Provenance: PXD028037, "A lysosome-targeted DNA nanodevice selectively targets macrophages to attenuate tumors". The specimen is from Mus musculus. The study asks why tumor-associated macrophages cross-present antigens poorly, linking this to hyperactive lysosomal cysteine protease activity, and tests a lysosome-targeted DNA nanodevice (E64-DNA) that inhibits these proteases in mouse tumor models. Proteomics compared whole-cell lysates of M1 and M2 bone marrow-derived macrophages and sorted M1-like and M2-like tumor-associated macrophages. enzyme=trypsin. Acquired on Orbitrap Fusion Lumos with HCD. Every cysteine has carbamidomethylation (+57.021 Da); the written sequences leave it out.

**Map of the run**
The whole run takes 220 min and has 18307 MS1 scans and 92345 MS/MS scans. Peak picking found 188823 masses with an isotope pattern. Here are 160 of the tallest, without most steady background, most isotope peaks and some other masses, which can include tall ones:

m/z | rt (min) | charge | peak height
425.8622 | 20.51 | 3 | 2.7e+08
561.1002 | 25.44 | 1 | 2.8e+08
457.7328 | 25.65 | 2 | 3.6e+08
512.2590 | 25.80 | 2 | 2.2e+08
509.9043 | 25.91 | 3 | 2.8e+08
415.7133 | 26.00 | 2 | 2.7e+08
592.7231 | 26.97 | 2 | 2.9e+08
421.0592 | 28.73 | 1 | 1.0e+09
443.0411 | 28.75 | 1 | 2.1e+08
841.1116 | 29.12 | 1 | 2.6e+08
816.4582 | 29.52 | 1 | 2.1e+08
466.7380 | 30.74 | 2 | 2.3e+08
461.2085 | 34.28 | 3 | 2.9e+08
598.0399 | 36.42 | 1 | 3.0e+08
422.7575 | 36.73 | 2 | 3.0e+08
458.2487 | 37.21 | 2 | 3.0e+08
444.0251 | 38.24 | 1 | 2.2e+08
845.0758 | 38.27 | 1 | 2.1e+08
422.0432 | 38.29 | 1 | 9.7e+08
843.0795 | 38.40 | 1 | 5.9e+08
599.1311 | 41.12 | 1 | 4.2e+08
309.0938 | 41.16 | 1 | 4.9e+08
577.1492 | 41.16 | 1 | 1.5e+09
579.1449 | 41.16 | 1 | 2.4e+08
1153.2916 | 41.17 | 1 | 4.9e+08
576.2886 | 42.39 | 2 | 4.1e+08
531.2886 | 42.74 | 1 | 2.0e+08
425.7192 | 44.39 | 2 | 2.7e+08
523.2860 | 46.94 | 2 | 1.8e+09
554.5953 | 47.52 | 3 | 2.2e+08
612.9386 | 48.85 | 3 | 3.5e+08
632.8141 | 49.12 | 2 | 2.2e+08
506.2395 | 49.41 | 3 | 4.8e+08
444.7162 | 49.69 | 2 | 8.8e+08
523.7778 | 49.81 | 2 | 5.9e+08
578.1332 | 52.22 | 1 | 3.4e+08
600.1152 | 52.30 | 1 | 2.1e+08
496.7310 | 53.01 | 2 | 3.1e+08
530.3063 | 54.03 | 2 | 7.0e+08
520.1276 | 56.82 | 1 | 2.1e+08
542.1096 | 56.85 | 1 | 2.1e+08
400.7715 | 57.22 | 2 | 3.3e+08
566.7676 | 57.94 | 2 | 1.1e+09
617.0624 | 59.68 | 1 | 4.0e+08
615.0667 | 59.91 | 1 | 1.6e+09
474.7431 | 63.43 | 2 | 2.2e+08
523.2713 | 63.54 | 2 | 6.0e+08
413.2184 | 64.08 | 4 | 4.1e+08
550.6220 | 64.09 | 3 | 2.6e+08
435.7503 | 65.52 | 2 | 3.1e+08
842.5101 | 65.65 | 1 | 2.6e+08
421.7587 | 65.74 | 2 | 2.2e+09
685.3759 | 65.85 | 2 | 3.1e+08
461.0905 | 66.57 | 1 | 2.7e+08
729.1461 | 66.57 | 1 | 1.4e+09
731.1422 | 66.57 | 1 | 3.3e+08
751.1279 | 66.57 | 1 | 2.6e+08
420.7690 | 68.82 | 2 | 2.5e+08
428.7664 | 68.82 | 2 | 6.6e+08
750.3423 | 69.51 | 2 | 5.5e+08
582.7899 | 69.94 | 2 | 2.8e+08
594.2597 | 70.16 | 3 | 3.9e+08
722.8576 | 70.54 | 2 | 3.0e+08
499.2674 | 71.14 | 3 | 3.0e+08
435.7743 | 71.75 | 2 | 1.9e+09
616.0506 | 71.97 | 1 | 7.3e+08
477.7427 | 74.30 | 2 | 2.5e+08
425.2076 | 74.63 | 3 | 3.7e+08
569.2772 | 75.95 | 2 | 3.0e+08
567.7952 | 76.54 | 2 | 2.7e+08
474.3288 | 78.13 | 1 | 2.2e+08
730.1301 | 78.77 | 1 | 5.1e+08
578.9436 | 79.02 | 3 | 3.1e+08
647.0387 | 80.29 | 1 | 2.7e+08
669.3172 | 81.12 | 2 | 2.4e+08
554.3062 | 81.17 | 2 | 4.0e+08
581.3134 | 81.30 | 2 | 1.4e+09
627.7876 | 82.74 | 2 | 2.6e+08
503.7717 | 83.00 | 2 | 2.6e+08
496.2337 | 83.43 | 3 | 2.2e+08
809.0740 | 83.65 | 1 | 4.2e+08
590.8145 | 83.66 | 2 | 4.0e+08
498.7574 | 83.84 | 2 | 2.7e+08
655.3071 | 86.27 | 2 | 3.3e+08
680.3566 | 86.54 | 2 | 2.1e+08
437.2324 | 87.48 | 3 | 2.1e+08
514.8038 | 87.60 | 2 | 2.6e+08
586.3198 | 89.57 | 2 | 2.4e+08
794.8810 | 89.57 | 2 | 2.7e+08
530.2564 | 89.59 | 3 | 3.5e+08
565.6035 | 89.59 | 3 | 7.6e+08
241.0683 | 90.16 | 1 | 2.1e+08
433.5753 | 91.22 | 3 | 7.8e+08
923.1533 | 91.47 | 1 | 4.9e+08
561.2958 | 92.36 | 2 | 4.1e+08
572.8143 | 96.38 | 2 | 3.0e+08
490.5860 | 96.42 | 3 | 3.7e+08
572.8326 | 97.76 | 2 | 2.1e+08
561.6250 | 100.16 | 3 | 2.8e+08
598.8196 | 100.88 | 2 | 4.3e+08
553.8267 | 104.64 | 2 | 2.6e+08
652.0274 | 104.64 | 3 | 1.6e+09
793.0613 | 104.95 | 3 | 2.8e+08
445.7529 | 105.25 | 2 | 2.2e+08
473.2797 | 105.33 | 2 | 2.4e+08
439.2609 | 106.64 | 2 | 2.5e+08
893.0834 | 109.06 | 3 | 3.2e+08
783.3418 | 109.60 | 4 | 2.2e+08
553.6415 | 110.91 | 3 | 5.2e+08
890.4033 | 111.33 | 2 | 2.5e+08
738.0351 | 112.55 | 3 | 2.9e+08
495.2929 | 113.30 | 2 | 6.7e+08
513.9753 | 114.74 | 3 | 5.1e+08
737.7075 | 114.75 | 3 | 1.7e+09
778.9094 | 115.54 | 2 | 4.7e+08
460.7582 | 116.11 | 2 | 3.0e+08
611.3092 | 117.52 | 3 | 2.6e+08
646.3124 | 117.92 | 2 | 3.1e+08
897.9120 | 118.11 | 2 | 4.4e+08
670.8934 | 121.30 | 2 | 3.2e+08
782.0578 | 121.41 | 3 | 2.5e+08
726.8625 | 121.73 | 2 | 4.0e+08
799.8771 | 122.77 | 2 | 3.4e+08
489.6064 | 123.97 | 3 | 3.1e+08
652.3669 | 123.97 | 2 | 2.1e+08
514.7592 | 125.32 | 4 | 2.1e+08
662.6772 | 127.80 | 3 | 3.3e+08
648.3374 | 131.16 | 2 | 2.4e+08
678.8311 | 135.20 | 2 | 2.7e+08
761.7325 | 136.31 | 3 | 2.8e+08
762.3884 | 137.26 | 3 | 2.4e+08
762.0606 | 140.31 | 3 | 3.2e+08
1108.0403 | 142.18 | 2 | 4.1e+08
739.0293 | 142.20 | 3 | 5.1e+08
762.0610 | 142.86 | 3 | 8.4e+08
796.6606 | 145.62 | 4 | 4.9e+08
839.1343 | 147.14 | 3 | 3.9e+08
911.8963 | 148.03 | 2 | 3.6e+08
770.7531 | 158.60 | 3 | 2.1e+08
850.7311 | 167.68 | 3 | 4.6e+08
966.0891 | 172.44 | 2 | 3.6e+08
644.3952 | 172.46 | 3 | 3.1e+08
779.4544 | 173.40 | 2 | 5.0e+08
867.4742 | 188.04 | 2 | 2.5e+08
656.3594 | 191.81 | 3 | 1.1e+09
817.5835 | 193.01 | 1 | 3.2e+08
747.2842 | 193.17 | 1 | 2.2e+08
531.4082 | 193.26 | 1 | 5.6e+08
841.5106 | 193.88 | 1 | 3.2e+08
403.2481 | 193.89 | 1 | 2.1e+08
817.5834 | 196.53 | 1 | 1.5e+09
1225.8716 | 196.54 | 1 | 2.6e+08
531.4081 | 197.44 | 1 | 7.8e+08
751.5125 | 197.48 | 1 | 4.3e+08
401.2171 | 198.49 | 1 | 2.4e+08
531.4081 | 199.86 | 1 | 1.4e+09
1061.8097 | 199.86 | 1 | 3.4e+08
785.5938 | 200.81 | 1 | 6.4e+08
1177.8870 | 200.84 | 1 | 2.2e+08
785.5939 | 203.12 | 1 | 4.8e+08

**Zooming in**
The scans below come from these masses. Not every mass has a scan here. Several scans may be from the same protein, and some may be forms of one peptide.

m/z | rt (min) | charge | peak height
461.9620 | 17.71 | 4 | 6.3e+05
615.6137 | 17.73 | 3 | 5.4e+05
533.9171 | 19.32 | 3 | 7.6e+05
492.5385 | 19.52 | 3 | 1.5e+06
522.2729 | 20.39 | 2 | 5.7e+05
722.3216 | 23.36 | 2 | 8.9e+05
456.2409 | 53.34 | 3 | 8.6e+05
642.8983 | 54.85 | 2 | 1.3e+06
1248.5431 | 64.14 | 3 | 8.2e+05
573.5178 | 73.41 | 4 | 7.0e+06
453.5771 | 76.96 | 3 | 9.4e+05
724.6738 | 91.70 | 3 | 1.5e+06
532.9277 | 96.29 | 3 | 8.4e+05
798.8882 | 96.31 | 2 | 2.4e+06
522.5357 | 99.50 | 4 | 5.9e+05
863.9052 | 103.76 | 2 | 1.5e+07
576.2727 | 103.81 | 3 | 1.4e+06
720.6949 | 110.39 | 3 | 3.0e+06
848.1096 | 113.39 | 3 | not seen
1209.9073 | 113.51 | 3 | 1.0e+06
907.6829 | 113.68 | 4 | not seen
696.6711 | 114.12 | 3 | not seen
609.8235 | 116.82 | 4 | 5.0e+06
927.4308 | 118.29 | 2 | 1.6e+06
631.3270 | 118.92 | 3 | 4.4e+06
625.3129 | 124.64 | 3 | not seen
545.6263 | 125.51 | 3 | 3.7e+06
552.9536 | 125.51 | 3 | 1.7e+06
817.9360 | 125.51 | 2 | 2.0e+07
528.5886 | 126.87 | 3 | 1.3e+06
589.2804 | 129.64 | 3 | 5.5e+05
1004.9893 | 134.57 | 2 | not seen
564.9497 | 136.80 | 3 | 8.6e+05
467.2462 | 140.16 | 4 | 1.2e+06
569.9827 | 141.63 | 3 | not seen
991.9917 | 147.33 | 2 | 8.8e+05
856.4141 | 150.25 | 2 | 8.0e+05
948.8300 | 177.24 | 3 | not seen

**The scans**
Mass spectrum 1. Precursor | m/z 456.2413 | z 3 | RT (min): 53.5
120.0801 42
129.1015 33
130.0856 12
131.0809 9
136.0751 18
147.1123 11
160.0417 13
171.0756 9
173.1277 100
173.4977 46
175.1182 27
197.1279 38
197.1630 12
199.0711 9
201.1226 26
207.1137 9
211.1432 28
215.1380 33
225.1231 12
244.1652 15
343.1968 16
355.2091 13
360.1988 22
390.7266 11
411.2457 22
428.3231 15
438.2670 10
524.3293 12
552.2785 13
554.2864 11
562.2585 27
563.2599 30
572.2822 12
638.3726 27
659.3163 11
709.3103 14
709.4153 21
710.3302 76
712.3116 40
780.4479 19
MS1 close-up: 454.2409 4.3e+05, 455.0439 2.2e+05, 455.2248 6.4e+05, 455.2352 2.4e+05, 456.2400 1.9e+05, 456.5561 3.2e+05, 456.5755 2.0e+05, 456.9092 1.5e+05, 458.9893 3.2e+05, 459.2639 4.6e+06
Peak labels: y1 (175.12), a2 (215.14), b2-H2O (225.12), y6++ (355.21), y7++ (390.73), y3 (411.25), y4 (524.33), y5 (638.37), y6 (709.42), b7-NH3 (712.31), y7 (780.45)
First choice: ELENTAANLHVR
Estimated confidence: high
Alternatives: none
Source protein: Secretory carrier-associated membrane protein 2 (Scamp2, Q9ERN0) (or a close relative)

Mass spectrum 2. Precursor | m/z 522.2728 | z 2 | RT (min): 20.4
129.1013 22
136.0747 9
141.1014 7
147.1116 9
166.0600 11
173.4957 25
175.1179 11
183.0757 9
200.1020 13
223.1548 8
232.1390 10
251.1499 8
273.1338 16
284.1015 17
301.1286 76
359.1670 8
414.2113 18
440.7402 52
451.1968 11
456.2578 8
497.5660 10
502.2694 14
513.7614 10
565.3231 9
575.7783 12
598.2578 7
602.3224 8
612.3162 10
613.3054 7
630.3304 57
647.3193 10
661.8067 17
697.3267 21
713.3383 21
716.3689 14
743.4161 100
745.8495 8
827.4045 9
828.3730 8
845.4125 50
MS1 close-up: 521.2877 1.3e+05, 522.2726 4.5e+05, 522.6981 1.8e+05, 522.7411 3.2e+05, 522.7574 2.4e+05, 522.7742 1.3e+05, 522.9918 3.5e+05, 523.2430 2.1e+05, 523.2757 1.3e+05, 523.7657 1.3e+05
Peak labels: immonium Y (136.07), y1 (175.12), internal QA (200.10), internal HI-CO (223.15), internal HI (251.15), a2 (273.13), b2 (301.13), b3 (414.21), y7++ (440.74), y4 (502.27), precursor-NH3++ (513.76), y5-NH3 (613.31), y5 (630.33), y6 (743.42)
First choice: YHIQQAQR
Estimated confidence: high
Alternatives: none
Source protein: Microphthalmia-associated transcription factor (Mitf, Q08874)

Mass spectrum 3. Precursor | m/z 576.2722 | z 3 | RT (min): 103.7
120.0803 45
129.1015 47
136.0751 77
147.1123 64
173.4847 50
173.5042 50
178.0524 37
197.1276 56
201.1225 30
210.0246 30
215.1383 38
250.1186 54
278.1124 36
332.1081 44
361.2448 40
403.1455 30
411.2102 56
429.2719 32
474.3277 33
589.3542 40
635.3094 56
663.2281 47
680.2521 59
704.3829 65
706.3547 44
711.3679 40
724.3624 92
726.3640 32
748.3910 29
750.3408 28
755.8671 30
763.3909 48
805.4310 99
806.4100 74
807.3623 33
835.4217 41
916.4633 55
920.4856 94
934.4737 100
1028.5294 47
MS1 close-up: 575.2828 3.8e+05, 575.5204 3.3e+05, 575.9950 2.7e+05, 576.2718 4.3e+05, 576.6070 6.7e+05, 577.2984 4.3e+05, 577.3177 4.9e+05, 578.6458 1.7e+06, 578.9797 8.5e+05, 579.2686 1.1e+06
Peak labels: y1-H2O (129.10), immonium Y (136.08), y1 (147.11), a2 (250.12), b2 (278.11), internal TDD (332.11), y3 (361.24), y4 (474.33), y5 (589.35), b6-NH3 (663.23), b6 (680.25), y6 (704.38), y7 (805.43), y8-H2O (916.46), y8 (934.47)
First choice: NYTDDAIETDDLTIK
Estimated confidence: high
Alternatives: none
Source protein: Proteasome subunit alpha type-7 (Psma7, Q9Z2U0)
Probably mixed in: EGESLEDLMK, 2+, precursor 575.77. Ions: b4 (403.15), y5 (635.31), y6 (748.39), y7 (835.42)

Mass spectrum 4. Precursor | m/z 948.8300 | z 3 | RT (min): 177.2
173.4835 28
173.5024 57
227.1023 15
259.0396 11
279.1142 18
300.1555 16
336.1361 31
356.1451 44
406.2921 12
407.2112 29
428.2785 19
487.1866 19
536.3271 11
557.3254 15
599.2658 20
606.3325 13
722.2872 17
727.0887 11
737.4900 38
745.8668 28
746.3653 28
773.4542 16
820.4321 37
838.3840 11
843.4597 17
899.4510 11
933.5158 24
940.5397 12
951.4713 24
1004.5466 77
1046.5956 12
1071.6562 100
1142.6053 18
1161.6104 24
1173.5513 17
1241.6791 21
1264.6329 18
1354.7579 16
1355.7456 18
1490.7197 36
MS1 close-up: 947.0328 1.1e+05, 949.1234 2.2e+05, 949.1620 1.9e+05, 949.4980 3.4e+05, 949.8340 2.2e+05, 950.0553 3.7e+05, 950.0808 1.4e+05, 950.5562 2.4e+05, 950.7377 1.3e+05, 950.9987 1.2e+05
Peak labels: b6-NH3++ (300.16), internal PEE (356.15), internal PEEM (487.19), y5 (606.33), y13++ (745.87), y13++ M+1 (746.37), b8 (843.46), y9 (1004.55), b11 (1142.61), b12 (1241.68), y11 (1264.63), b13 (1354.76), y13 (1490.72)
First choice: AKTDSINILADVLPEEMPTTVLQSMK
Estimated confidence: fairly high
Alternatives: none
Source protein: Striatin-interacting protein 1 (Strip1, Q8C079)

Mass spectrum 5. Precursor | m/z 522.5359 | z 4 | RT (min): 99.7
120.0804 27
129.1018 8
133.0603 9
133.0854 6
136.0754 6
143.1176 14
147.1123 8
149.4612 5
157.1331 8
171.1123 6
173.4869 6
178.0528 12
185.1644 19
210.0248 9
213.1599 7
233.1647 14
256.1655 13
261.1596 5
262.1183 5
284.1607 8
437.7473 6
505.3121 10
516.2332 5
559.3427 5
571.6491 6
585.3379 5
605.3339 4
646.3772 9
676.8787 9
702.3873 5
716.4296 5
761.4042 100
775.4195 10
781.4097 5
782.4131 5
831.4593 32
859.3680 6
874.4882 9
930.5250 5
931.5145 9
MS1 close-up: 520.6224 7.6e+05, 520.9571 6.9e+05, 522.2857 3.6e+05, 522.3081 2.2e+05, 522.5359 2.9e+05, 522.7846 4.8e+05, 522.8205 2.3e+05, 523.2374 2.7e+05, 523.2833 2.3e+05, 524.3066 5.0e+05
Peak labels: immonium F (120.08), y1-H2O (129.10), y1 (147.11), a2 (233.16), b2 (261.16), y7++ (437.75), y5 (646.38), y6 (775.42), y7 (874.49)
First choice: FLNPQKDGVNVVEEEIKK selected as M+1
Estimated confidence: fairly high
Alternatives: none
Source protein: BMP-2-inducible protein kinase (Bmp2k, Q91Z96)

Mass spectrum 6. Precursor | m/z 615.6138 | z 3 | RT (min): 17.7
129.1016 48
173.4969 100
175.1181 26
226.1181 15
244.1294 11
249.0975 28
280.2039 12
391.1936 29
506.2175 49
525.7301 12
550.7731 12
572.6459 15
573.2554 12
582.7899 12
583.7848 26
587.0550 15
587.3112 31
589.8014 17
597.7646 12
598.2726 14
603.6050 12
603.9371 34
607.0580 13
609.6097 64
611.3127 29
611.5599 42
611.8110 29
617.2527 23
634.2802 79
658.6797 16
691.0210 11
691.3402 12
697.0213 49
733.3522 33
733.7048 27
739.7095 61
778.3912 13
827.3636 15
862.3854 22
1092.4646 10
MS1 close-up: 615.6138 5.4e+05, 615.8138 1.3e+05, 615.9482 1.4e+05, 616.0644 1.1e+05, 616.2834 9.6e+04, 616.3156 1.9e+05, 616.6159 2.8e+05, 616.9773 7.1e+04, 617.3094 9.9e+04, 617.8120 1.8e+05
Peak labels: y1 (175.12), b2-NH3 (249.10), y3 (391.19), y4 (506.22), b10-NH3++ (597.76), precursor-H2O+++ (609.61), y5-NH3 (617.25), y5 (634.28), y6 (733.35), b14-NH3++ (827.36), y7 (862.39), y9 (1092.46)
First choice: QHEEKTTEEVQDTDR
Estimated confidence: high
Alternatives: none
Source protein: Protein OS-9 (Os9, Q8K2C7)

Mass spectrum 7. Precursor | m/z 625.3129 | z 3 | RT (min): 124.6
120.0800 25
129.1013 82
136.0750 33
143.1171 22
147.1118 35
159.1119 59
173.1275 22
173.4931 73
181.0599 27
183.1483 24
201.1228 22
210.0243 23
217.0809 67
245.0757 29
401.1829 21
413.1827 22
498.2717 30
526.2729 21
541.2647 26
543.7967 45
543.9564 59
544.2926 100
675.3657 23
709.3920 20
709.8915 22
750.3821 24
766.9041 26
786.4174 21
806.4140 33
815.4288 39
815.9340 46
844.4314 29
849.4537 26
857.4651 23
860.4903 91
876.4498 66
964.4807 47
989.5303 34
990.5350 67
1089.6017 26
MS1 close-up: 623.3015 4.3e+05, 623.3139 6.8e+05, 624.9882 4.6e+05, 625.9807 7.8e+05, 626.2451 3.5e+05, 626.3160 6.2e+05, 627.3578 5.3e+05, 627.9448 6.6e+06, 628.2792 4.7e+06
Peak labels: y1-H2O (129.10), y1 (147.11), a2 (217.08), b2 (245.08), internal PDTNL (541.26), y15+++ (543.96), y15+++ M+1 (544.29), y6 (675.37), y13++ (709.39), y13++ M+1 (709.89), y14++ (766.90), y7 (806.41), y15++ (815.43), y15++ M+1 (815.93), y9 (990.54), y10 (1089.60)
First choice: DEPDTNLVALMKEDGVK
Estimated confidence: high
Alternatives: none
Source protein: Activator of 90 kDa heat shock protein ATPase homolog 1 (Ahsa1, Q8BK64)

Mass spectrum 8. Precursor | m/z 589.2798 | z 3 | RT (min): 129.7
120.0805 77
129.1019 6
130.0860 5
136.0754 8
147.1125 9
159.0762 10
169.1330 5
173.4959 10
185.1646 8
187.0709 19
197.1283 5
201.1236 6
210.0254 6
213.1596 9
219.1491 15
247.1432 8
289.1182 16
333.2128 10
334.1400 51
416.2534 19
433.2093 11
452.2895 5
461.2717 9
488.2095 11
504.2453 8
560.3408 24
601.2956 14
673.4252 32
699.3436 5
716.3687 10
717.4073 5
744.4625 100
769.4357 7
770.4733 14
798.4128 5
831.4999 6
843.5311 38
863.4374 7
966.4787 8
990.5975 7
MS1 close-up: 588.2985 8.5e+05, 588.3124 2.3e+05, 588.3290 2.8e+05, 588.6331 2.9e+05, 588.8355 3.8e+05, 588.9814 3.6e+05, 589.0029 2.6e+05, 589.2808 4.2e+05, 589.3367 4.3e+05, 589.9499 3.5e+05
Peak labels: immonium F (120.08), y6-NH3 (699.34), y6 (716.37), y7 (863.44)
First choice: DDTESLEIFQNEVAR
Estimated confidence: low
Alternatives: none
Source protein: Endoplasmic reticulum resident protein 44 (Erp44, Q9D1Q6), if the peptide is right
Probably mixed in: DAFVAIVQSVK, 2+, precursor 588.84. Ions: y1 (147.11), b2 (187.07), y3 (333.21), b3 (334.14), b4 (433.21), y4 (461.27), b5 (504.25), y5 (560.34), y6 (673.43), y7 (744.46), y8 (843.53), y9 (990.60)

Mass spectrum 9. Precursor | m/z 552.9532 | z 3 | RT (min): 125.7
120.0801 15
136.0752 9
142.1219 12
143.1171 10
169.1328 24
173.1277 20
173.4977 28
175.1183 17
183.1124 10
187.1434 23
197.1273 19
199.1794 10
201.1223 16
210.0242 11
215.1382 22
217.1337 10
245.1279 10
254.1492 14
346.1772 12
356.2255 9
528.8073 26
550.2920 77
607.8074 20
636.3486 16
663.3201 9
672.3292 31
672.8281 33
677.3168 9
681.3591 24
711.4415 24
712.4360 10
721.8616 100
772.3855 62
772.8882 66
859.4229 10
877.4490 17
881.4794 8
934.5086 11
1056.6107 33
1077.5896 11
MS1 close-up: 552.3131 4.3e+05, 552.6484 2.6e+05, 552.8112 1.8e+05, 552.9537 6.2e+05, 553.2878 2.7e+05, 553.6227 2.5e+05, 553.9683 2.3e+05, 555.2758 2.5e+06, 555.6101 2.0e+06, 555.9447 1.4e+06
Peak labels: immonium Y (136.08), internal TV-CO (173.13), y1 (175.12), internal TV-H2O (183.11), a2 (187.14), b2-H2O (197.13), internal TV (201.12), b2 (215.14), y10++ (607.81), y11-H2O++ (663.32), y11++ (672.33), y11++ M+1 (672.83), b6 (677.32), y5 (681.36), y12++ (721.86), y13++ (772.39), y13++ M+1 (772.89), b8-H2O (859.42), y7 (881.48), y9 (1077.59)
First choice: LTVEDPVTVEYITR and a sodium ion in place of a proton (+21.982 Da), position not fixed by the fragments
Estimated confidence: fairly high
Alternatives: none
Source protein: Proteasome subunit alpha type-7 (Psma7, Q9Z2U0) (or a close relative)

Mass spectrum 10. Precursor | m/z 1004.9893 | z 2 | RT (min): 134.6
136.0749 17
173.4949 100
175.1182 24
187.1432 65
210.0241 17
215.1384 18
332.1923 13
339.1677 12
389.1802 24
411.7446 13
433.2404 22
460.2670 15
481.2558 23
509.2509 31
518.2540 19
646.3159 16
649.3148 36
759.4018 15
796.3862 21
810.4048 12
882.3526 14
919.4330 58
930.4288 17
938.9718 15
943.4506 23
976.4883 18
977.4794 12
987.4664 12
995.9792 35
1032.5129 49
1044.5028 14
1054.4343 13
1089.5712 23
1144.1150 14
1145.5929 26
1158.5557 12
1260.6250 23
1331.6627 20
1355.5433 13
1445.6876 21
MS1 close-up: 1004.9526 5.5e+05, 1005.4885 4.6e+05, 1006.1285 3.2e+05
Peak labels: immonium Y (136.07), y1 (175.12), a2 (215.14), y4 (518.25), y5 (646.32), y6 (759.40), y13-NH3++ (796.39), y7 (919.43), precursor-H2O++ (995.98), y8 (1032.51), y9 (1145.59), y10 (1260.63), y11 (1331.66), y12 (1445.69)
First choice: ELTGYNADLICLQEVDR
Estimated confidence: high
Alternatives: none
Source protein: 2',5'-phosphodiesterase 12 (Pde12, Q3TIU4)

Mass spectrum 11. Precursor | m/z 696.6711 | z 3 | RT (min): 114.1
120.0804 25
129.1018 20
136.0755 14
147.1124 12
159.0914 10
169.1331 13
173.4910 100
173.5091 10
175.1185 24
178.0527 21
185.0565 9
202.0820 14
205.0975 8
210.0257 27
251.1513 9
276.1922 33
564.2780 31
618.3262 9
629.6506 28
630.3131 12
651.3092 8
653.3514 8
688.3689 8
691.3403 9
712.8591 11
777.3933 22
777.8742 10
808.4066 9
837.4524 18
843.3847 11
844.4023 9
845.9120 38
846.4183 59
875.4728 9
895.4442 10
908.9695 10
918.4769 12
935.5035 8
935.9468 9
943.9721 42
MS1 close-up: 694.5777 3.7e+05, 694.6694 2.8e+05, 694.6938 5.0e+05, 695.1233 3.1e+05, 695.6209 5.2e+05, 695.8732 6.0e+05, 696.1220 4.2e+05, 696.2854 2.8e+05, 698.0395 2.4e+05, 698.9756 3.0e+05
Peak labels: y1 (175.12), b2-NH3 (185.06), b2 (202.08), y5 (618.33), y16+++ (629.65), y12++ (712.86), b7 (777.39), b14-NH3++ (777.87), b15++ (843.38), y14++ (845.91), y14++ M+1 (846.42), y15++ (895.44), y16++ (943.97)
First choice: SNPVHEIQSLDEVTNLDR and a sodium ion in place of a proton (+21.982 Da), position not fixed by the fragments
Estimated confidence: fairly high
Alternatives: none
Source protein: Endoplasmic reticulum resident protein 44 (Erp44, Q9D1Q6)

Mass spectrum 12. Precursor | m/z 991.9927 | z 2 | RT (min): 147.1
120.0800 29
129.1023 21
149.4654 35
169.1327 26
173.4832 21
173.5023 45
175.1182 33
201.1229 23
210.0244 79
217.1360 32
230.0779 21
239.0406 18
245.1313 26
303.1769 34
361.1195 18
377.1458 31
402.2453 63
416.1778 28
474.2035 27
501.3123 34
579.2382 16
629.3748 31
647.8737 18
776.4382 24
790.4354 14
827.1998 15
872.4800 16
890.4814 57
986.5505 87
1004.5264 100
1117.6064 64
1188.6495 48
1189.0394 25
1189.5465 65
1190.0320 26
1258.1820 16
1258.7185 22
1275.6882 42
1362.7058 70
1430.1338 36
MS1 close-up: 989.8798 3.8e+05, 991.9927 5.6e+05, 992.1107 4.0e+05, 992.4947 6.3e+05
Peak labels: immonium F (120.08), y1 (175.12), a2 (217.14), internal ND (230.08), b2 (245.13), y2 (303.18), internal MND (361.12), internal NDF (377.15), y3 (402.25), b4 (474.20), y4 (501.31), y5 (629.37), y6 (776.44), y7 (890.48), y8 (1004.53), y9 (1117.61), y10 (1188.65), y11 (1275.69), y12 (1362.71)
First choice: LMNDFSSALNNFQVVQR
Estimated confidence: high
Alternatives: none
Source protein: Syntaxin-12 (Stx12, Q9ER00)

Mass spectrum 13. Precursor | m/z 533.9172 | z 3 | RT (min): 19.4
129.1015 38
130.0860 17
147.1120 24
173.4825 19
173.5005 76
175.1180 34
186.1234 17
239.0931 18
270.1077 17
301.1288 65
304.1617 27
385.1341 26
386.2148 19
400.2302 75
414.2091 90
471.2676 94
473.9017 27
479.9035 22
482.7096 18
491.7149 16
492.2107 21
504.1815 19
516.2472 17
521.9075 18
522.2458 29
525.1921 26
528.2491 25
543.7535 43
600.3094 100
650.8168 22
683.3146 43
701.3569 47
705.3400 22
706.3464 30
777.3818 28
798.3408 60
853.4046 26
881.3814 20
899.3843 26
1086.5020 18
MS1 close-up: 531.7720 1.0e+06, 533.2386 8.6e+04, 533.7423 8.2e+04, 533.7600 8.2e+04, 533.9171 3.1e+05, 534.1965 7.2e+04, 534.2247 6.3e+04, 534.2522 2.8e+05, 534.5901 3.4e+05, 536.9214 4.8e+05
Peak labels: y1 (175.12), internal PGD (270.11), internal PGDD (385.13), a3 (386.21), y3 (400.23), b3 (414.21), y4 (471.27), b9-H2O++ (491.71), b9-NH3++ (492.21), y5 (600.31), b6 (683.31), y6 (701.36), b7 (798.34), b8-H2O (881.38), b8 (899.38)
First choice: REQPGDDTTEAPQR
Estimated confidence: high
Alternatives: none
Source protein: Protein OS-9 (Os9, Q8K2C7)

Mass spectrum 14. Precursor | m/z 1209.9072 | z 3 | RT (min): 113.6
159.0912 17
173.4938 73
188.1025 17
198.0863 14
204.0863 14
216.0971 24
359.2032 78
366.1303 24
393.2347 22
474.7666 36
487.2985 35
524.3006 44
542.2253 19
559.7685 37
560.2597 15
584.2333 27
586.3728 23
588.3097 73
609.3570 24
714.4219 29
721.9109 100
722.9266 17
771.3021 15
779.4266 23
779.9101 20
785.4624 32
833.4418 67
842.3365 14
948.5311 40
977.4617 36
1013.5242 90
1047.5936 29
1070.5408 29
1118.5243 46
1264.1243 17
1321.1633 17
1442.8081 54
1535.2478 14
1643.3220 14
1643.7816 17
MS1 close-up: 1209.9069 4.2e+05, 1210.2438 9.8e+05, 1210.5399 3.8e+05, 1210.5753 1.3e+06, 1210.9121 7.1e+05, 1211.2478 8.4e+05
Peak labels: immonium W (159.09), a2 (188.10), b2-H2O (198.09), b2 (216.10), y3 (359.20), y7++ (393.23), y8++ (474.77), y4 (487.30), y9++ (524.30), b5-H2O (542.23), internal PQNED (584.23), y5 (586.37), y11++ (609.36), y6 (714.42), y13++ (721.91), y14++ (779.43), y7 (785.46), b8-NH3 (842.34), y8 (948.53), y18++ (1013.52), y9 (1047.59), y19++ (1070.54), y22++ (1264.12), y13 (1442.81)
First choice: NTQSENNAELNSWNPQNEDPQGIVYAQVKPSR
Estimated confidence: fairly high
Alternatives: none
Source protein: Leukocyte immunoglobulin-like receptor subfamily B member 4A (Lilrb4a, Q64281)

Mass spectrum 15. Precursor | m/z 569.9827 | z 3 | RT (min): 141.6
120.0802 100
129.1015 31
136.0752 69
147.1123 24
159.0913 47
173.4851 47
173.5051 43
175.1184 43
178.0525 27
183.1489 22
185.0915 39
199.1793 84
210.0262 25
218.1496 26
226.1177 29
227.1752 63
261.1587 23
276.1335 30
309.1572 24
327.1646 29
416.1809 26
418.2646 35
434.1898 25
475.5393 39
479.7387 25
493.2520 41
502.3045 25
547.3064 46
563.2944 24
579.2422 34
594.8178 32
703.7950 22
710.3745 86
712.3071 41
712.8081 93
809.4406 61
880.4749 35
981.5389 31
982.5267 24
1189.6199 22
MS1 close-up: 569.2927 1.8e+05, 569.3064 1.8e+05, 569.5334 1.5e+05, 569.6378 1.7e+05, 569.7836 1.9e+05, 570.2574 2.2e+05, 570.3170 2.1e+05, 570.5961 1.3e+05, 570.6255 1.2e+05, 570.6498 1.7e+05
Peak labels: immonium F (120.08), y1-H2O (129.10), immonium Y (136.08), y1 (147.11), a2 (199.18), y2 (218.15), internal QP (226.12), b2 (227.18), internal LF (261.16), internal FQ (276.13), internal PQT-H2O (309.16), internal PQT (327.16), y4 (418.26), b4 (502.30), y5 (547.31), y11-H2O++ (594.82), y6 (710.37), y7 (809.44), y8 (880.47), y11-NH3 (1189.62)
First choice: ILFQPQTAVYESLAK
Estimated confidence: high
Alternatives: none
Source protein: SEC24 homolog D, COPII coat complex component (Sec24d, Q6NXL1)

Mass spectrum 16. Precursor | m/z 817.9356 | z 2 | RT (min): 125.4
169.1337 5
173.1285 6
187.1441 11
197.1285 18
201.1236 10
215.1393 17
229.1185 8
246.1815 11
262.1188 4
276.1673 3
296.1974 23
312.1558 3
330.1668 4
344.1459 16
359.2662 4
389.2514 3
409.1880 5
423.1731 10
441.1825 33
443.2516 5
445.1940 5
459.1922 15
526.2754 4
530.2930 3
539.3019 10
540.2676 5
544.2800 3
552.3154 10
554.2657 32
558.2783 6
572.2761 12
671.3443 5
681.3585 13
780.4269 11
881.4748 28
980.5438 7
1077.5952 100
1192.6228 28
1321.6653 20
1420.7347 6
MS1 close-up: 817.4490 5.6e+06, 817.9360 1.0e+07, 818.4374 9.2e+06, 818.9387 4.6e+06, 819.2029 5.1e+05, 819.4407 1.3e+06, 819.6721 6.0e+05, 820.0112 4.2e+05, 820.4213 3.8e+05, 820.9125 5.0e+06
Against scan 9, this peptide measures about 21.98 Da lighter. Recurring here: that scan's b2, y5, y7 and y9.
Peak labels: internal TV-CO (173.13), a2 (187.14), b2-H2O (197.13), internal TV (201.12), b2 (215.14), internal VE (229.12), y2 (276.17), b3-H2O (296.20), internal DPV (312.16), internal TVE (330.17), internal VED (344.15), y3 (389.25), b4 (443.25), internal TVED (445.19), y9-H2O++ (530.29), y9++ (539.30), b5-H2O (540.27), y4 (552.32), b5 (558.28), y5 (681.36), y6 (780.43), y7 (881.47), y8 (980.54), y9 (1077.60), y10 (1192.62), y11 (1321.67), y12 (1420.73)
First choice: LTVEDPVTVEYITR
Estimated confidence: high
Alternatives: none
Source protein: Proteasome subunit alpha type-7 (Psma7, Q9Z2U0) (or a close relative)

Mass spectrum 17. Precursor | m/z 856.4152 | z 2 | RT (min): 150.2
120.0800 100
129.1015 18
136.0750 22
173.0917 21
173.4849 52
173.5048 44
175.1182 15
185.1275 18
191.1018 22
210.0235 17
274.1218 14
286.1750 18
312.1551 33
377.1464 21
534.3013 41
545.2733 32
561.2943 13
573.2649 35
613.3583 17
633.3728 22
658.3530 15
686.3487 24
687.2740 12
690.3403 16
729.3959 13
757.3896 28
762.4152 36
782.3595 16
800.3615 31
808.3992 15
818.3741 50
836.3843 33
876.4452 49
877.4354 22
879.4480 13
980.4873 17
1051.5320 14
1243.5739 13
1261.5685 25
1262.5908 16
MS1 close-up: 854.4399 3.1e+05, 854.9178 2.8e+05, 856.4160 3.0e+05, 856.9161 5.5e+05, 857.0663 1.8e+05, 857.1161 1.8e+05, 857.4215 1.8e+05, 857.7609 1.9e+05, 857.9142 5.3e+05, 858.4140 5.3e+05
Peak labels: immonium F (120.08), y2-H2O (173.09), y2 (191.10), y3-H2O (286.18), internal PVD (312.16), b4 (377.15), internal PVDGGF (573.26), b9-H2O (818.37), b9 (836.38), y9 (876.45), b14-H2O (1243.57), b14 (1261.57)
First choice: SGMTTGSTLPVDGGFLAT
Estimated confidence: low
Alternatives: none
Source protein: L-xylulose reductase (Dcxr, Q91X52), if the peptide is right

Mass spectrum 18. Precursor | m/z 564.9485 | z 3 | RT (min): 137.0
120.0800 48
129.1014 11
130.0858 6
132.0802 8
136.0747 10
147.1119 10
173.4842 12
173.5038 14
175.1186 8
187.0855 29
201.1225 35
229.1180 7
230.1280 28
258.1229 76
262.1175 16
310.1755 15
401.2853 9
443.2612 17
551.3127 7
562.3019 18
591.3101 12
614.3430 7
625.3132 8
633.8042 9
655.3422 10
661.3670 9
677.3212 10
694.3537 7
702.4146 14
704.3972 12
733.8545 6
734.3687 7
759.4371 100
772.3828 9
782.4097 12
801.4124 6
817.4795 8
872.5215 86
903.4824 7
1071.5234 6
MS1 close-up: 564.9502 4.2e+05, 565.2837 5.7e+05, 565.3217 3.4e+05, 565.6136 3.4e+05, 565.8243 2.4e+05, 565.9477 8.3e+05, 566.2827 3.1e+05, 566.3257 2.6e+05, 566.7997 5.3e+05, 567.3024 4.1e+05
Peak labels: immonium F (120.08), y1-H2O (129.10), y1-NH3 (130.09), immonium Y (136.07), y1 (147.11), b2 (262.12), y2 (310.18), y5 (551.31), y7 (801.41)
First choice: FNIPSMTTSYAGIYK
Estimated confidence: fairly high
Alternatives: none
Source protein: Leukocyte immunoglobulin-like receptor subfamily B member 4A (Lilrb4a, Q64281)

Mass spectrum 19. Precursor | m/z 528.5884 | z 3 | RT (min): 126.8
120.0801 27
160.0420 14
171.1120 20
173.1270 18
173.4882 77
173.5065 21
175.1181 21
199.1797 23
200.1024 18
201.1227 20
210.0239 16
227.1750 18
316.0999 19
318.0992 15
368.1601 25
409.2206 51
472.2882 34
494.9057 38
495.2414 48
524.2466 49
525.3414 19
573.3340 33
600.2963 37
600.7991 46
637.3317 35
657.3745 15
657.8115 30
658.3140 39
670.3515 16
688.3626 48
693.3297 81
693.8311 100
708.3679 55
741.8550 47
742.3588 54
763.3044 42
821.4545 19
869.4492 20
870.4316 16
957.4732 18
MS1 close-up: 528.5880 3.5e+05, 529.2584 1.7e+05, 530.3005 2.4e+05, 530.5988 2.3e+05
Peak labels: immonium F (120.08), a2 (171.11), y1 (175.12), y3 (409.22), y13+++ (494.91), y13+++ M+1 (495.24), y4 (524.25), y5 (637.33), y11++ (657.81), y11++ M+1 (658.31), y12++ (693.33), y12++ M+1 (693.83), y6 (708.37), y13++ (741.86), y13++ M+1 (742.36), b7 (763.30), y7 (821.45)
First choice: TPADCPVIAIDSFR, carrying a sodium ion in place of a proton (+21.982 Da) at an undetermined site
Estimated confidence: fairly high
Alternatives: none
Source protein: Endoplasmic reticulum resident protein 44 (Erp44, Q9D1Q6)

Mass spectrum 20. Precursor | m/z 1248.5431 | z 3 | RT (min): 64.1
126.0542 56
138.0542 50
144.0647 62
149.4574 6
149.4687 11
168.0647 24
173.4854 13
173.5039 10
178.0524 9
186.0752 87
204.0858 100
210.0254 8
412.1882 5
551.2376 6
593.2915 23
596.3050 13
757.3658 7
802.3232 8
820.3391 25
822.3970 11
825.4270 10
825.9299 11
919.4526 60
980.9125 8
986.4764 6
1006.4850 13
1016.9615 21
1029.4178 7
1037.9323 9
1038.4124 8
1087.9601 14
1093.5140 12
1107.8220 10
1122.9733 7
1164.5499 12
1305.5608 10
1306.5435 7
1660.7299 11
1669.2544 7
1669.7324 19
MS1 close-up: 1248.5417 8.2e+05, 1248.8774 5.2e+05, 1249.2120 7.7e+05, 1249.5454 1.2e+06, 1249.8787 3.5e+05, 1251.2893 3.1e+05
Peak labels: no ion series assigned
First choice: no peptide assigned

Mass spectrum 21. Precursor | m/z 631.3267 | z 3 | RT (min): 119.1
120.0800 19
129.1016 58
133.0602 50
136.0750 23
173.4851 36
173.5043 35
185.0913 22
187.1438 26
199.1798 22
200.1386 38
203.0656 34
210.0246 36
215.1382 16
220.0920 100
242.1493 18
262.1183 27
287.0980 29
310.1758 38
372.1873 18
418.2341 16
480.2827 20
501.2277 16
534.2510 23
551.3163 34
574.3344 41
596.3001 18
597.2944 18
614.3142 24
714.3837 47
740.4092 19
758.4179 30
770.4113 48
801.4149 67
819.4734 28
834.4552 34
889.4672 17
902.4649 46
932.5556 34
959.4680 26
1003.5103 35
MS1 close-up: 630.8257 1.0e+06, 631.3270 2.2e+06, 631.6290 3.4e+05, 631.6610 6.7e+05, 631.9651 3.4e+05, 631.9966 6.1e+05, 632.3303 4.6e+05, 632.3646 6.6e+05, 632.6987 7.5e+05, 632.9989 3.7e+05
Compared with scan 18, the neutral mass is about 199.13 Da heavier. The peaks in common include scan 18's y2, y5 and y7.
Peak labels: immonium F (120.08), y1-H2O (129.10), immonium Y (136.08), b2 (200.14), internal AGI (242.15), y2 (310.18), y4 (480.28), y5 (551.32), b5 (574.33), y6 (714.38), b7-H2O (740.41), b7 (758.42), y7 (801.41), b8 (889.47), y8 (902.46), y9 (1003.51)
First choice: AKFNIPSMTTSYAGIYK
Estimated confidence: high
Alternatives: none
Source protein: Leukocyte immunoglobulin-like receptor subfamily B member 4A (Lilrb4a, Q64281)

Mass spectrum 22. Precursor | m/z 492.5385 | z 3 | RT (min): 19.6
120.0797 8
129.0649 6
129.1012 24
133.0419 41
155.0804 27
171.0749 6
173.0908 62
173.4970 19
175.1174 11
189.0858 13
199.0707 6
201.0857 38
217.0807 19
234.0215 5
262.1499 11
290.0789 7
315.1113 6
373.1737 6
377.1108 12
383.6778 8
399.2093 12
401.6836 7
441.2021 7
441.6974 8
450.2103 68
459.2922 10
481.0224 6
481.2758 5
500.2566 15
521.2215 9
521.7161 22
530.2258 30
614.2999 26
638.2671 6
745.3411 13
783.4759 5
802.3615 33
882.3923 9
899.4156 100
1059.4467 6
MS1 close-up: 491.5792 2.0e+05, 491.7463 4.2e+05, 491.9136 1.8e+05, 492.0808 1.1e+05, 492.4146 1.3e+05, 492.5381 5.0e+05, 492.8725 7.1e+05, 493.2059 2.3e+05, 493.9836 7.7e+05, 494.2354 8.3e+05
Peak labels: immonium C(cam) (133.04), internal PG (155.08), a2 (173.09), y1 (175.12), internal ES-CO (189.09), internal ES-H2O (199.07), b2 (201.09), internal ES (217.08), y2 (262.15), internal EC (290.08), internal CPG (315.11), y6++ (373.17), internal SEC (377.11), y3 (399.21), y7++ (401.68), y8-H2O++ (441.20), y8-NH3++ (441.70), y8++ (450.21), y4 (500.26), y9-H2O++ (521.22), y9-NH3++ (521.72), y9++ (530.23), y5 (614.30), y11++ (638.27), y6 (745.34), y7 (802.36), y8-NH3 (882.39), y8 (899.42), y9 (1059.45)
First choice: AESECPGMNTHSR
Estimated confidence: high
Alternatives: none
Source protein: Microphthalmia-associated transcription factor (Mitf, Q08874)

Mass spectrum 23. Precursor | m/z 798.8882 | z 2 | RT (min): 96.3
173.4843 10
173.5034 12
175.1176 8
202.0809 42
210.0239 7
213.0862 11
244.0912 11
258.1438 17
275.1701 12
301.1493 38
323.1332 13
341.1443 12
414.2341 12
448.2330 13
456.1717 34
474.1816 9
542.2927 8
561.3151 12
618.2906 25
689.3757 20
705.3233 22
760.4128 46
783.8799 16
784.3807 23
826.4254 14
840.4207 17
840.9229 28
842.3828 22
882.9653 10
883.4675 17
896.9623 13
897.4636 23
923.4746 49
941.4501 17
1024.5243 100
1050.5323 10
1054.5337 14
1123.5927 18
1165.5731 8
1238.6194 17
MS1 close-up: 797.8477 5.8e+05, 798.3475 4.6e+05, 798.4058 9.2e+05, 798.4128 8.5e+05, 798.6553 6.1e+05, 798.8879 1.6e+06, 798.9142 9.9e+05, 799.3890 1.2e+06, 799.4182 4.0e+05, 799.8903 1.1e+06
Peak labels: y1 (175.12), b2-H2O (213.09), internal QD (244.09), b3-H2O (341.14), y3 (448.23), b4-H2O (456.17), b4 (474.18), y4 (561.32), y5 (689.38), y6 (760.41), y7 (923.47), y8 (1024.52), y9 (1123.59), y10 (1238.62)
First choice: ETQDVTYAQLCIR
Estimated confidence: high
Alternatives: none
Source protein: Leukocyte immunoglobulin-like receptor subfamily B member 4A (Lilrb4a, Q64281)
Probably mixed in: SNVLQIVHSPMDQK, 2+, precursor 798.41. Ions: b2 (202.08), y2 (275.17), b3 (301.15), b4 (414.23), b5 (542.29), y5 (618.29), y6 (705.32), y7 (842.38), y8 (941.45), y9 (1054.53)

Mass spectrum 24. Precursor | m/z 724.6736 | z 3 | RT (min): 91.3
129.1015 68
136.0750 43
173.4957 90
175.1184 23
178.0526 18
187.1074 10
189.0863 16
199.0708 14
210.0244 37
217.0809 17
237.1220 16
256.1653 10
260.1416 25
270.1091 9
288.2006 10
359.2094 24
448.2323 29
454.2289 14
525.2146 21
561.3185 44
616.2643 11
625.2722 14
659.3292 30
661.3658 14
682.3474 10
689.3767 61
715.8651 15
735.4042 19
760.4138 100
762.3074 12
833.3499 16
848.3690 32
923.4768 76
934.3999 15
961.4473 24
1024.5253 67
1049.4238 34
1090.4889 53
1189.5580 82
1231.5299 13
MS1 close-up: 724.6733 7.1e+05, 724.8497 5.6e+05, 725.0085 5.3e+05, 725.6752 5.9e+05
Against scan 23, this peptide measures about 575.24 Da heavier. Shared peaks include that scan's y1, y3, y4, y5, y6, y7 and y8. Shifted by that mass: scan 23's b4 to 1049.42 (b9 here).
Peak labels: immonium Y (136.08), y1 (175.12), a2 (189.09), b2-H2O (199.07), b2 (217.08), b3-H2O (270.11), y2 (288.20), y3 (448.23), b9++ (525.21), y4 (561.32), b11-H2O++ (616.26), b11++ (625.27), y5 (689.38), y6 (760.41), y7 (923.48), b8 (934.40), y8 (1024.53), b9 (1049.42), b11-H2O (1231.53)
First choice: DTACKETQDVTYAQLCIR
Estimated confidence: high
Alternatives: none
Source protein: Leukocyte immunoglobulin-like receptor subfamily B member 4A (Lilrb4a, Q64281)
Probably mixed in: MKVELCSFSGYK, 2+, precursor 724.85. Ions: b2 (260.14), b3 (359.21), y4 (454.23), y8 (961.45), y9 (1090.49), y10 (1189.56)

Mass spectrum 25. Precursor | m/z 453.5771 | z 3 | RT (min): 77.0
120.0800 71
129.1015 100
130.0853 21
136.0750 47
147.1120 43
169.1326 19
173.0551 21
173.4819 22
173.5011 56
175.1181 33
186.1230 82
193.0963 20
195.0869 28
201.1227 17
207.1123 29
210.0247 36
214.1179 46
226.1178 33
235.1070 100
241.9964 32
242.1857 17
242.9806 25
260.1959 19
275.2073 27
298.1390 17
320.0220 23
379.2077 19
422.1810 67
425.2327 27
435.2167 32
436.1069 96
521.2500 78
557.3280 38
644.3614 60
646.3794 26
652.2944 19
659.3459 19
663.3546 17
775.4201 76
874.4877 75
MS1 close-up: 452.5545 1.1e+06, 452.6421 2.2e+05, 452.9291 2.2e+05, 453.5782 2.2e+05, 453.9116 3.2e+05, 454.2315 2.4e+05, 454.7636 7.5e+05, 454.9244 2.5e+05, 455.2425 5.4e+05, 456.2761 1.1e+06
Peak labels: y1-H2O (129.10), y1-NH3 (130.09), y1 (147.11), b2 (173.06), y2 (275.21), y6-H2O++ (379.21), y5 (646.38), y6 (775.42), y7 (874.49)
First choice: DGVNVVEEEIKK
Estimated confidence: high
Alternatives: none
Source protein: BMP-2-inducible protein kinase (Bmp2k, Q91Z96)

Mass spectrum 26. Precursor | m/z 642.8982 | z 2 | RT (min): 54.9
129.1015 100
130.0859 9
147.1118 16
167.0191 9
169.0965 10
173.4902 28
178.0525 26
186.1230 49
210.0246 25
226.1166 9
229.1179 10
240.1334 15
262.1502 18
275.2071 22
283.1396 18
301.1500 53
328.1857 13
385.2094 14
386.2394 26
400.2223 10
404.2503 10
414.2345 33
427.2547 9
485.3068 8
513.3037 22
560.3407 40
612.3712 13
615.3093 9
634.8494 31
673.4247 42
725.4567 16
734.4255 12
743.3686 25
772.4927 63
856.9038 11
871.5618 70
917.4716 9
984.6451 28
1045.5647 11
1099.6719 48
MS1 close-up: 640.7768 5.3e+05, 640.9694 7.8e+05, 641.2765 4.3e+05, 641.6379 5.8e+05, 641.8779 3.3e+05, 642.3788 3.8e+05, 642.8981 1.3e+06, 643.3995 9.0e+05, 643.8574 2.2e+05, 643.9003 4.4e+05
Peak labels: y1-H2O (129.10), y1-NH3 (130.09), y1 (147.11), b2-NH3 (169.10), b2 (186.12), internal DI (229.12), y2 (275.21), b3-H2O (283.14), b3 (301.15), internal DIV (328.19), y3-H2O (386.24), y3 (404.25), b4 (414.23), internal DIVV (427.25), y4-H2O (485.31), b5 (513.30), y5 (560.34), b6 (612.37), y6 (673.42), b7 (725.46), y7 (772.49), y8 (871.56), y9 (984.65), y10 (1099.67)
First choice: GKDIVVLGVEKK
Estimated confidence: high
Alternatives: none
Source protein: Proteasome subunit alpha type-7 (Psma7, Q9Z2U0)

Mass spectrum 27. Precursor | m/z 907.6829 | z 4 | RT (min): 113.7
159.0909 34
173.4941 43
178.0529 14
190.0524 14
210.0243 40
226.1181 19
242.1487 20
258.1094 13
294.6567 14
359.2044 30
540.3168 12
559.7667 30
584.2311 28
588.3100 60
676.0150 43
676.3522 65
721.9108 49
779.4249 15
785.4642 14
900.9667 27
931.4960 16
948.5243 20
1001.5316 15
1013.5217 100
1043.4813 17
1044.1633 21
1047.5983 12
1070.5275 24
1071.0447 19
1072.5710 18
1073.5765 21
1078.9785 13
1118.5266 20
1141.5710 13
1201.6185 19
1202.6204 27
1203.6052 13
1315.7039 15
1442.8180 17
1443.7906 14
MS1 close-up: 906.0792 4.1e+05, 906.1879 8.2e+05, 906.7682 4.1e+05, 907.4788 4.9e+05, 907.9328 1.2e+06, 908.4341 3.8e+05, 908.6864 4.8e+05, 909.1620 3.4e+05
The same neutral mass as scan 14, in a different charge state and at about the same time. The peaks in common include scan 14's y3, y7, y8, y9, y13, y13++, y14++ and y18++.
Peak labels: immonium W (159.09), y3 (359.20), internal PQNED (584.23), y18+++ (676.02), y18+++ M+1 (676.35), y13++ (721.91), y14++ (779.42), y7 (785.46), y16++ (900.97), y8-NH3 (931.50), y8 (948.52), y18++ (1013.52), y9 (1047.60), y13 (1442.82)
First choice: NTQSENNAELNSWNPQNEDPQGIVYAQVKPSR
Estimated confidence: fairly high
Alternatives: none
Source protein: Leukocyte immunoglobulin-like receptor subfamily B member 4A (Lilrb4a, Q64281)

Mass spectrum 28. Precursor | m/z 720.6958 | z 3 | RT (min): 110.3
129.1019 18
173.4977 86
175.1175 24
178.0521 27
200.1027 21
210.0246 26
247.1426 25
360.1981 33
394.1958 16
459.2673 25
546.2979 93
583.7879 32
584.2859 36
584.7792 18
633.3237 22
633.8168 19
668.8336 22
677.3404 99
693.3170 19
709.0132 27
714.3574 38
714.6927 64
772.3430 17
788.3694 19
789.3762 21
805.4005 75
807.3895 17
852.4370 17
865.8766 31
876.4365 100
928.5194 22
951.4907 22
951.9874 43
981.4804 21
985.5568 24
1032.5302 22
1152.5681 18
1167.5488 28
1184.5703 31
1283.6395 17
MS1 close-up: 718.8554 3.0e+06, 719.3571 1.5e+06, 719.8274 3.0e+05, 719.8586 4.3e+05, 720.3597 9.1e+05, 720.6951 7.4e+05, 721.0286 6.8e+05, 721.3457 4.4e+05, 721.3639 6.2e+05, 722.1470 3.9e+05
Peak labels: no ion series assigned
First choice: none found

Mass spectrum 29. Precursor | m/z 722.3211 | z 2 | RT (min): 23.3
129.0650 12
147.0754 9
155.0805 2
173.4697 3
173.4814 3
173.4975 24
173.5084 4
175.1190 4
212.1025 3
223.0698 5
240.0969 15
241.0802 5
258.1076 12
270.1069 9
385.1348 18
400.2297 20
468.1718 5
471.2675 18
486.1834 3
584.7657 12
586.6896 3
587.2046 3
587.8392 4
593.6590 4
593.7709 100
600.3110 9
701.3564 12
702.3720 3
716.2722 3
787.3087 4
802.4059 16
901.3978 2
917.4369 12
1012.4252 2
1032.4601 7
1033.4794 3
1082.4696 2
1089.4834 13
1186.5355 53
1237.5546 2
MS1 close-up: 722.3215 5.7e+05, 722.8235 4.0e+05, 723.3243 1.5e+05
Relative to scan 13, the neutral mass is about 156.10 Da lighter. Shared peaks include that scan's y1, y3, y4, y5 and y6. Shifted by that mass: scan 13's b3 to 258.11 (b2 here).
Peak labels: internal PG (155.08), y1 (175.12), b2-H2O (240.10), b2-NH3 (241.08), b2 (258.11), internal PGD (270.11), internal PGDD (385.13), y3 (400.23), y4 (471.27), internal PGDDT (486.18), y11-H2O++ (584.77), y11++ (593.77), y5 (600.31), y6 (701.36), y7 (802.41), y8 (917.44), y9 (1032.46), y10 (1089.48), y11 (1186.54)
First choice: EQPGDDTTEAPQR
Estimated confidence: high
Alternatives: none
Source protein: Protein OS-9 (Os9, Q8K2C7)

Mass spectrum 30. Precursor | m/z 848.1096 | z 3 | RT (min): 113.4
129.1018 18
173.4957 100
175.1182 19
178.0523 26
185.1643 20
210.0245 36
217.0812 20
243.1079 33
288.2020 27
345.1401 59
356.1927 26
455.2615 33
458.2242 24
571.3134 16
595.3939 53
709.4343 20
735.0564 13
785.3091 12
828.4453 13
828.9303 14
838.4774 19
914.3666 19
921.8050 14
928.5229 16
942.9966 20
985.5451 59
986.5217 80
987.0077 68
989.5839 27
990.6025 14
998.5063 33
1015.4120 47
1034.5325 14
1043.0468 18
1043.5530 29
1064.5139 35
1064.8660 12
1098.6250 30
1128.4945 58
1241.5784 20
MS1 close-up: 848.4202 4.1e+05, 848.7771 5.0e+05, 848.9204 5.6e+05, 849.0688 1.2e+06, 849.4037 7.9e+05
Peak labels: y1 (175.12), b2 (217.08), b3 (345.14), b4 (458.22), b5 (571.31), y16++ (828.45), y8 (928.52), y18++ (943.00), y9 (985.55), y19++ (986.52), y20-NH3++ (1034.53), y20++ (1043.05), y20++ M+1 (1043.55), y10 (1098.63)
First choice: SEQLLSTQGDASQVIGPLTEGQKR
Estimated confidence: fairly high
Alternatives: none
Source protein: Conserved oligomeric Golgi complex subunit 5 (Cog5, Q8C0L8)
Probably mixed in: ENMQKLEDTEDTLCENPPLLR, 3+, precursor 849.07. Ions: y2 (288.20), y5 (595.39), y6 (709.43), y7 (838.48), y8 (998.51)

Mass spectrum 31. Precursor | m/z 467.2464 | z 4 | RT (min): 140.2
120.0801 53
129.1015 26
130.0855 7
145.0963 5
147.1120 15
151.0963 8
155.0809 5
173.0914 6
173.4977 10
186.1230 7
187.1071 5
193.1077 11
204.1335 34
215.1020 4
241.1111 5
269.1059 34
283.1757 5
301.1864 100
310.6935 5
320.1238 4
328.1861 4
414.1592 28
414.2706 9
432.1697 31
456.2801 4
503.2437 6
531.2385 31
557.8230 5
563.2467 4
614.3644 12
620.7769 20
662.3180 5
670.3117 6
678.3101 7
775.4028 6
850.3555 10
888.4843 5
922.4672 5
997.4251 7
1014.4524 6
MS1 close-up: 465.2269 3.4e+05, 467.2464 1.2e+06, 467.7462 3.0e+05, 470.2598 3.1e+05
Peak labels: immonium F (120.08), y1-H2O (129.10), y1-NH3 (130.09), y1 (147.11), y3++ (151.10), internal PG (155.08), y2-H2O (186.12), y2-NH3 (187.11), y2 (204.13), internal DV (215.10), a2 (241.11), b2 (269.11), y3-H2O (283.18), y3 (301.19), internal FGD (320.12), internal DVL (328.19), b3-H2O (414.16), y4 (414.27), b3 (432.17), internal KDVL (456.28), a4 (503.24), b4 (531.24), b10++ (620.78), b11++ (670.31), b5 (678.31), b7 (850.36), b8 (997.43)
First choice: HMYVFGDFKDVLIPGK
Estimated confidence: high
Alternatives: none
Source protein: Endoplasmic reticulum resident protein 44 (Erp44, Q9D1Q6)

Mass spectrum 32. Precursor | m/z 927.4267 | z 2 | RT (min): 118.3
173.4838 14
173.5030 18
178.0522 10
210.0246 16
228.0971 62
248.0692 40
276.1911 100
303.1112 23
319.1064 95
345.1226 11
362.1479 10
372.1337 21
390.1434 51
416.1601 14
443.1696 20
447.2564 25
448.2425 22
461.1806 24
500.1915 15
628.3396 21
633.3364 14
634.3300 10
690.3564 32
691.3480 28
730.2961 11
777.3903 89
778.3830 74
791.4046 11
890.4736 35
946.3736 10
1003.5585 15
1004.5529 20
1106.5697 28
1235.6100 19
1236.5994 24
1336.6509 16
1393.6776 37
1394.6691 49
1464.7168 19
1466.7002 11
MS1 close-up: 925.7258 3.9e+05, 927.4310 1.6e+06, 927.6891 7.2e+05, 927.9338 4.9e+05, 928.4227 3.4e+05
Peak labels: no ion series assigned
First choice: none found

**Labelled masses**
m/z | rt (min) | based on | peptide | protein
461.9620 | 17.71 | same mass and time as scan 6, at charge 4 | QHEEKTTEEVQDTDR | Os9
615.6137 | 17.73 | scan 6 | QHEEKTTEEVQDTDR | Os9
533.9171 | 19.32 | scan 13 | REQPGDDTTEAPQR | Os9
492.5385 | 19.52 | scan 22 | AESECPGMNTHSR | Mitf
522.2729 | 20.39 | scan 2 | YHIQQAQR | Mitf
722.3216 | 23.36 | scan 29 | EQPGDDTTEAPQR | Os9
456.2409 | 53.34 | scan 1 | ELENTAANLHVR | Scamp2 (or a close relative)
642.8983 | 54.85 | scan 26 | GKDIVVLGVEKK | Psma7
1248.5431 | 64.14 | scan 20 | unlabelled | -
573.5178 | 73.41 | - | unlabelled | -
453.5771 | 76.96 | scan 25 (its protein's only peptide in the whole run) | DGVNVVEEEIKK | Bmp2k (rests on one peptide)
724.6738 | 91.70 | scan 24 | DTACKETQDVTYAQLCIR | Lilrb4a
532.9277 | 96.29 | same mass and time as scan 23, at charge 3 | ETQDVTYAQLCIR | Lilrb4a
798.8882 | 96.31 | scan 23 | ETQDVTYAQLCIR | Lilrb4a
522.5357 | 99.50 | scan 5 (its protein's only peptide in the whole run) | FLNPQKDGVNVVEEEIKK selected as M+1 | Bmp2k (rests on one peptide)
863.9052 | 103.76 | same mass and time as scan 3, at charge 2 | NYTDDAIETDDLTIK | Psma7
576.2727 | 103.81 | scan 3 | NYTDDAIETDDLTIK | Psma7
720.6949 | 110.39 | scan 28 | unlabelled | -
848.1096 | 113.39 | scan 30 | SEQLLSTQGDASQVIGPLTEGQKR | Cog5
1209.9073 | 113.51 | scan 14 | NTQSENNAELNSWNPQNEDPQGIVYAQVKPSR | Lilrb4a
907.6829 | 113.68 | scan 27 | NTQSENNAELNSWNPQNEDPQGIVYAQVKPSR | Lilrb4a
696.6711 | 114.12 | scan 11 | SNPVHEIQSLDEVTNLDR with a sodium ion in place of a proton (+21.982 Da) (unlocalised) | Erp44
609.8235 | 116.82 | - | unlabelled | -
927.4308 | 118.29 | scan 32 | unlabelled | -
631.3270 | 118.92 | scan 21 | AKFNIPSMTTSYAGIYK | Lilrb4a
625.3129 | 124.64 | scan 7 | DEPDTNLVALMKEDGVK | Ahsa1
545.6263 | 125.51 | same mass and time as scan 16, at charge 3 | LTVEDPVTVEYITR | Psma7 (or a close relative)
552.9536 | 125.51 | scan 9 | LTVEDPVTVEYITR and a sodium ion in place of a proton (+21.982 Da), position not fixed by the fragments | Psma7 (or a close relative)
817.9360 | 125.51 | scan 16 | LTVEDPVTVEYITR | Psma7 (or a close relative)
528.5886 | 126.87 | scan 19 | TPADCPVIAIDSFR with a sodium ion in place of a proton (+21.982 Da); the site is not settled | Erp44
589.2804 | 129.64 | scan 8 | DDTESLEIFQNEVAR (uncertain) | Erp44, if the peptide is right
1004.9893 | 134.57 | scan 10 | ELTGYNADLICLQEVDR | Pde12
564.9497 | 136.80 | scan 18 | FNIPSMTTSYAGIYK | Lilrb4a
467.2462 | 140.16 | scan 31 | HMYVFGDFKDVLIPGK | Erp44
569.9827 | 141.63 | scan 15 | ILFQPQTAVYESLAK | Sec24d
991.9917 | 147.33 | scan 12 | LMNDFSSALNNFQVVQR | Stx12
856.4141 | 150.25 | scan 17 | SGMTTGSTLPVDGGFLAT (uncertain) | Dcxr, if the peptide is right
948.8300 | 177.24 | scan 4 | AKTDSINILADVLPEEMPTTVLQSMK | Strip1

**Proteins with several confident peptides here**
- Scans 2 and 22: 2 peptides of Microphthalmia-associated transcription factor (Mitf, Q08874). These scans cover residues 129-136 and 205-217 of its 526 residues.
- Scans 3, 9, 16 and 26: 3 peptides of Proteasome subunit alpha type-7 (Psma7, Q9Z2U0). These scans cover residues 37-48, 96-109 and 175-189 of its 248 residues. 1 of the peptides could also come from a close relative.
- Scans 5 and 25: 2 peptides of BMP-2-inducible protein kinase (Bmp2k, Q91Z96). These scans cover residues 203-220 of its 1138 residues.
- Scans 6, 13 and 29: 3 peptides of Protein OS-9 (Os9, Q8K2C7). These scans cover residues 267-281 and 383-396 of its 672 residues.
- Scans 11, 19 and 31: 3 peptides of Endoplasmic reticulum resident protein 44 (Erp44, Q9D1Q6). These scans cover residues 141-158 and 314-343 of its 406 residues. Scan 8 may belong here too.
- Scans 14, 18, 21, 23, 24 and 27: 5 peptides of Leukocyte immunoglobulin-like receptor subfamily B member 4A (Lilrb4a, Q64281). These scans cover residues 81-97, 276-307 and 311-328 of its 335 residues.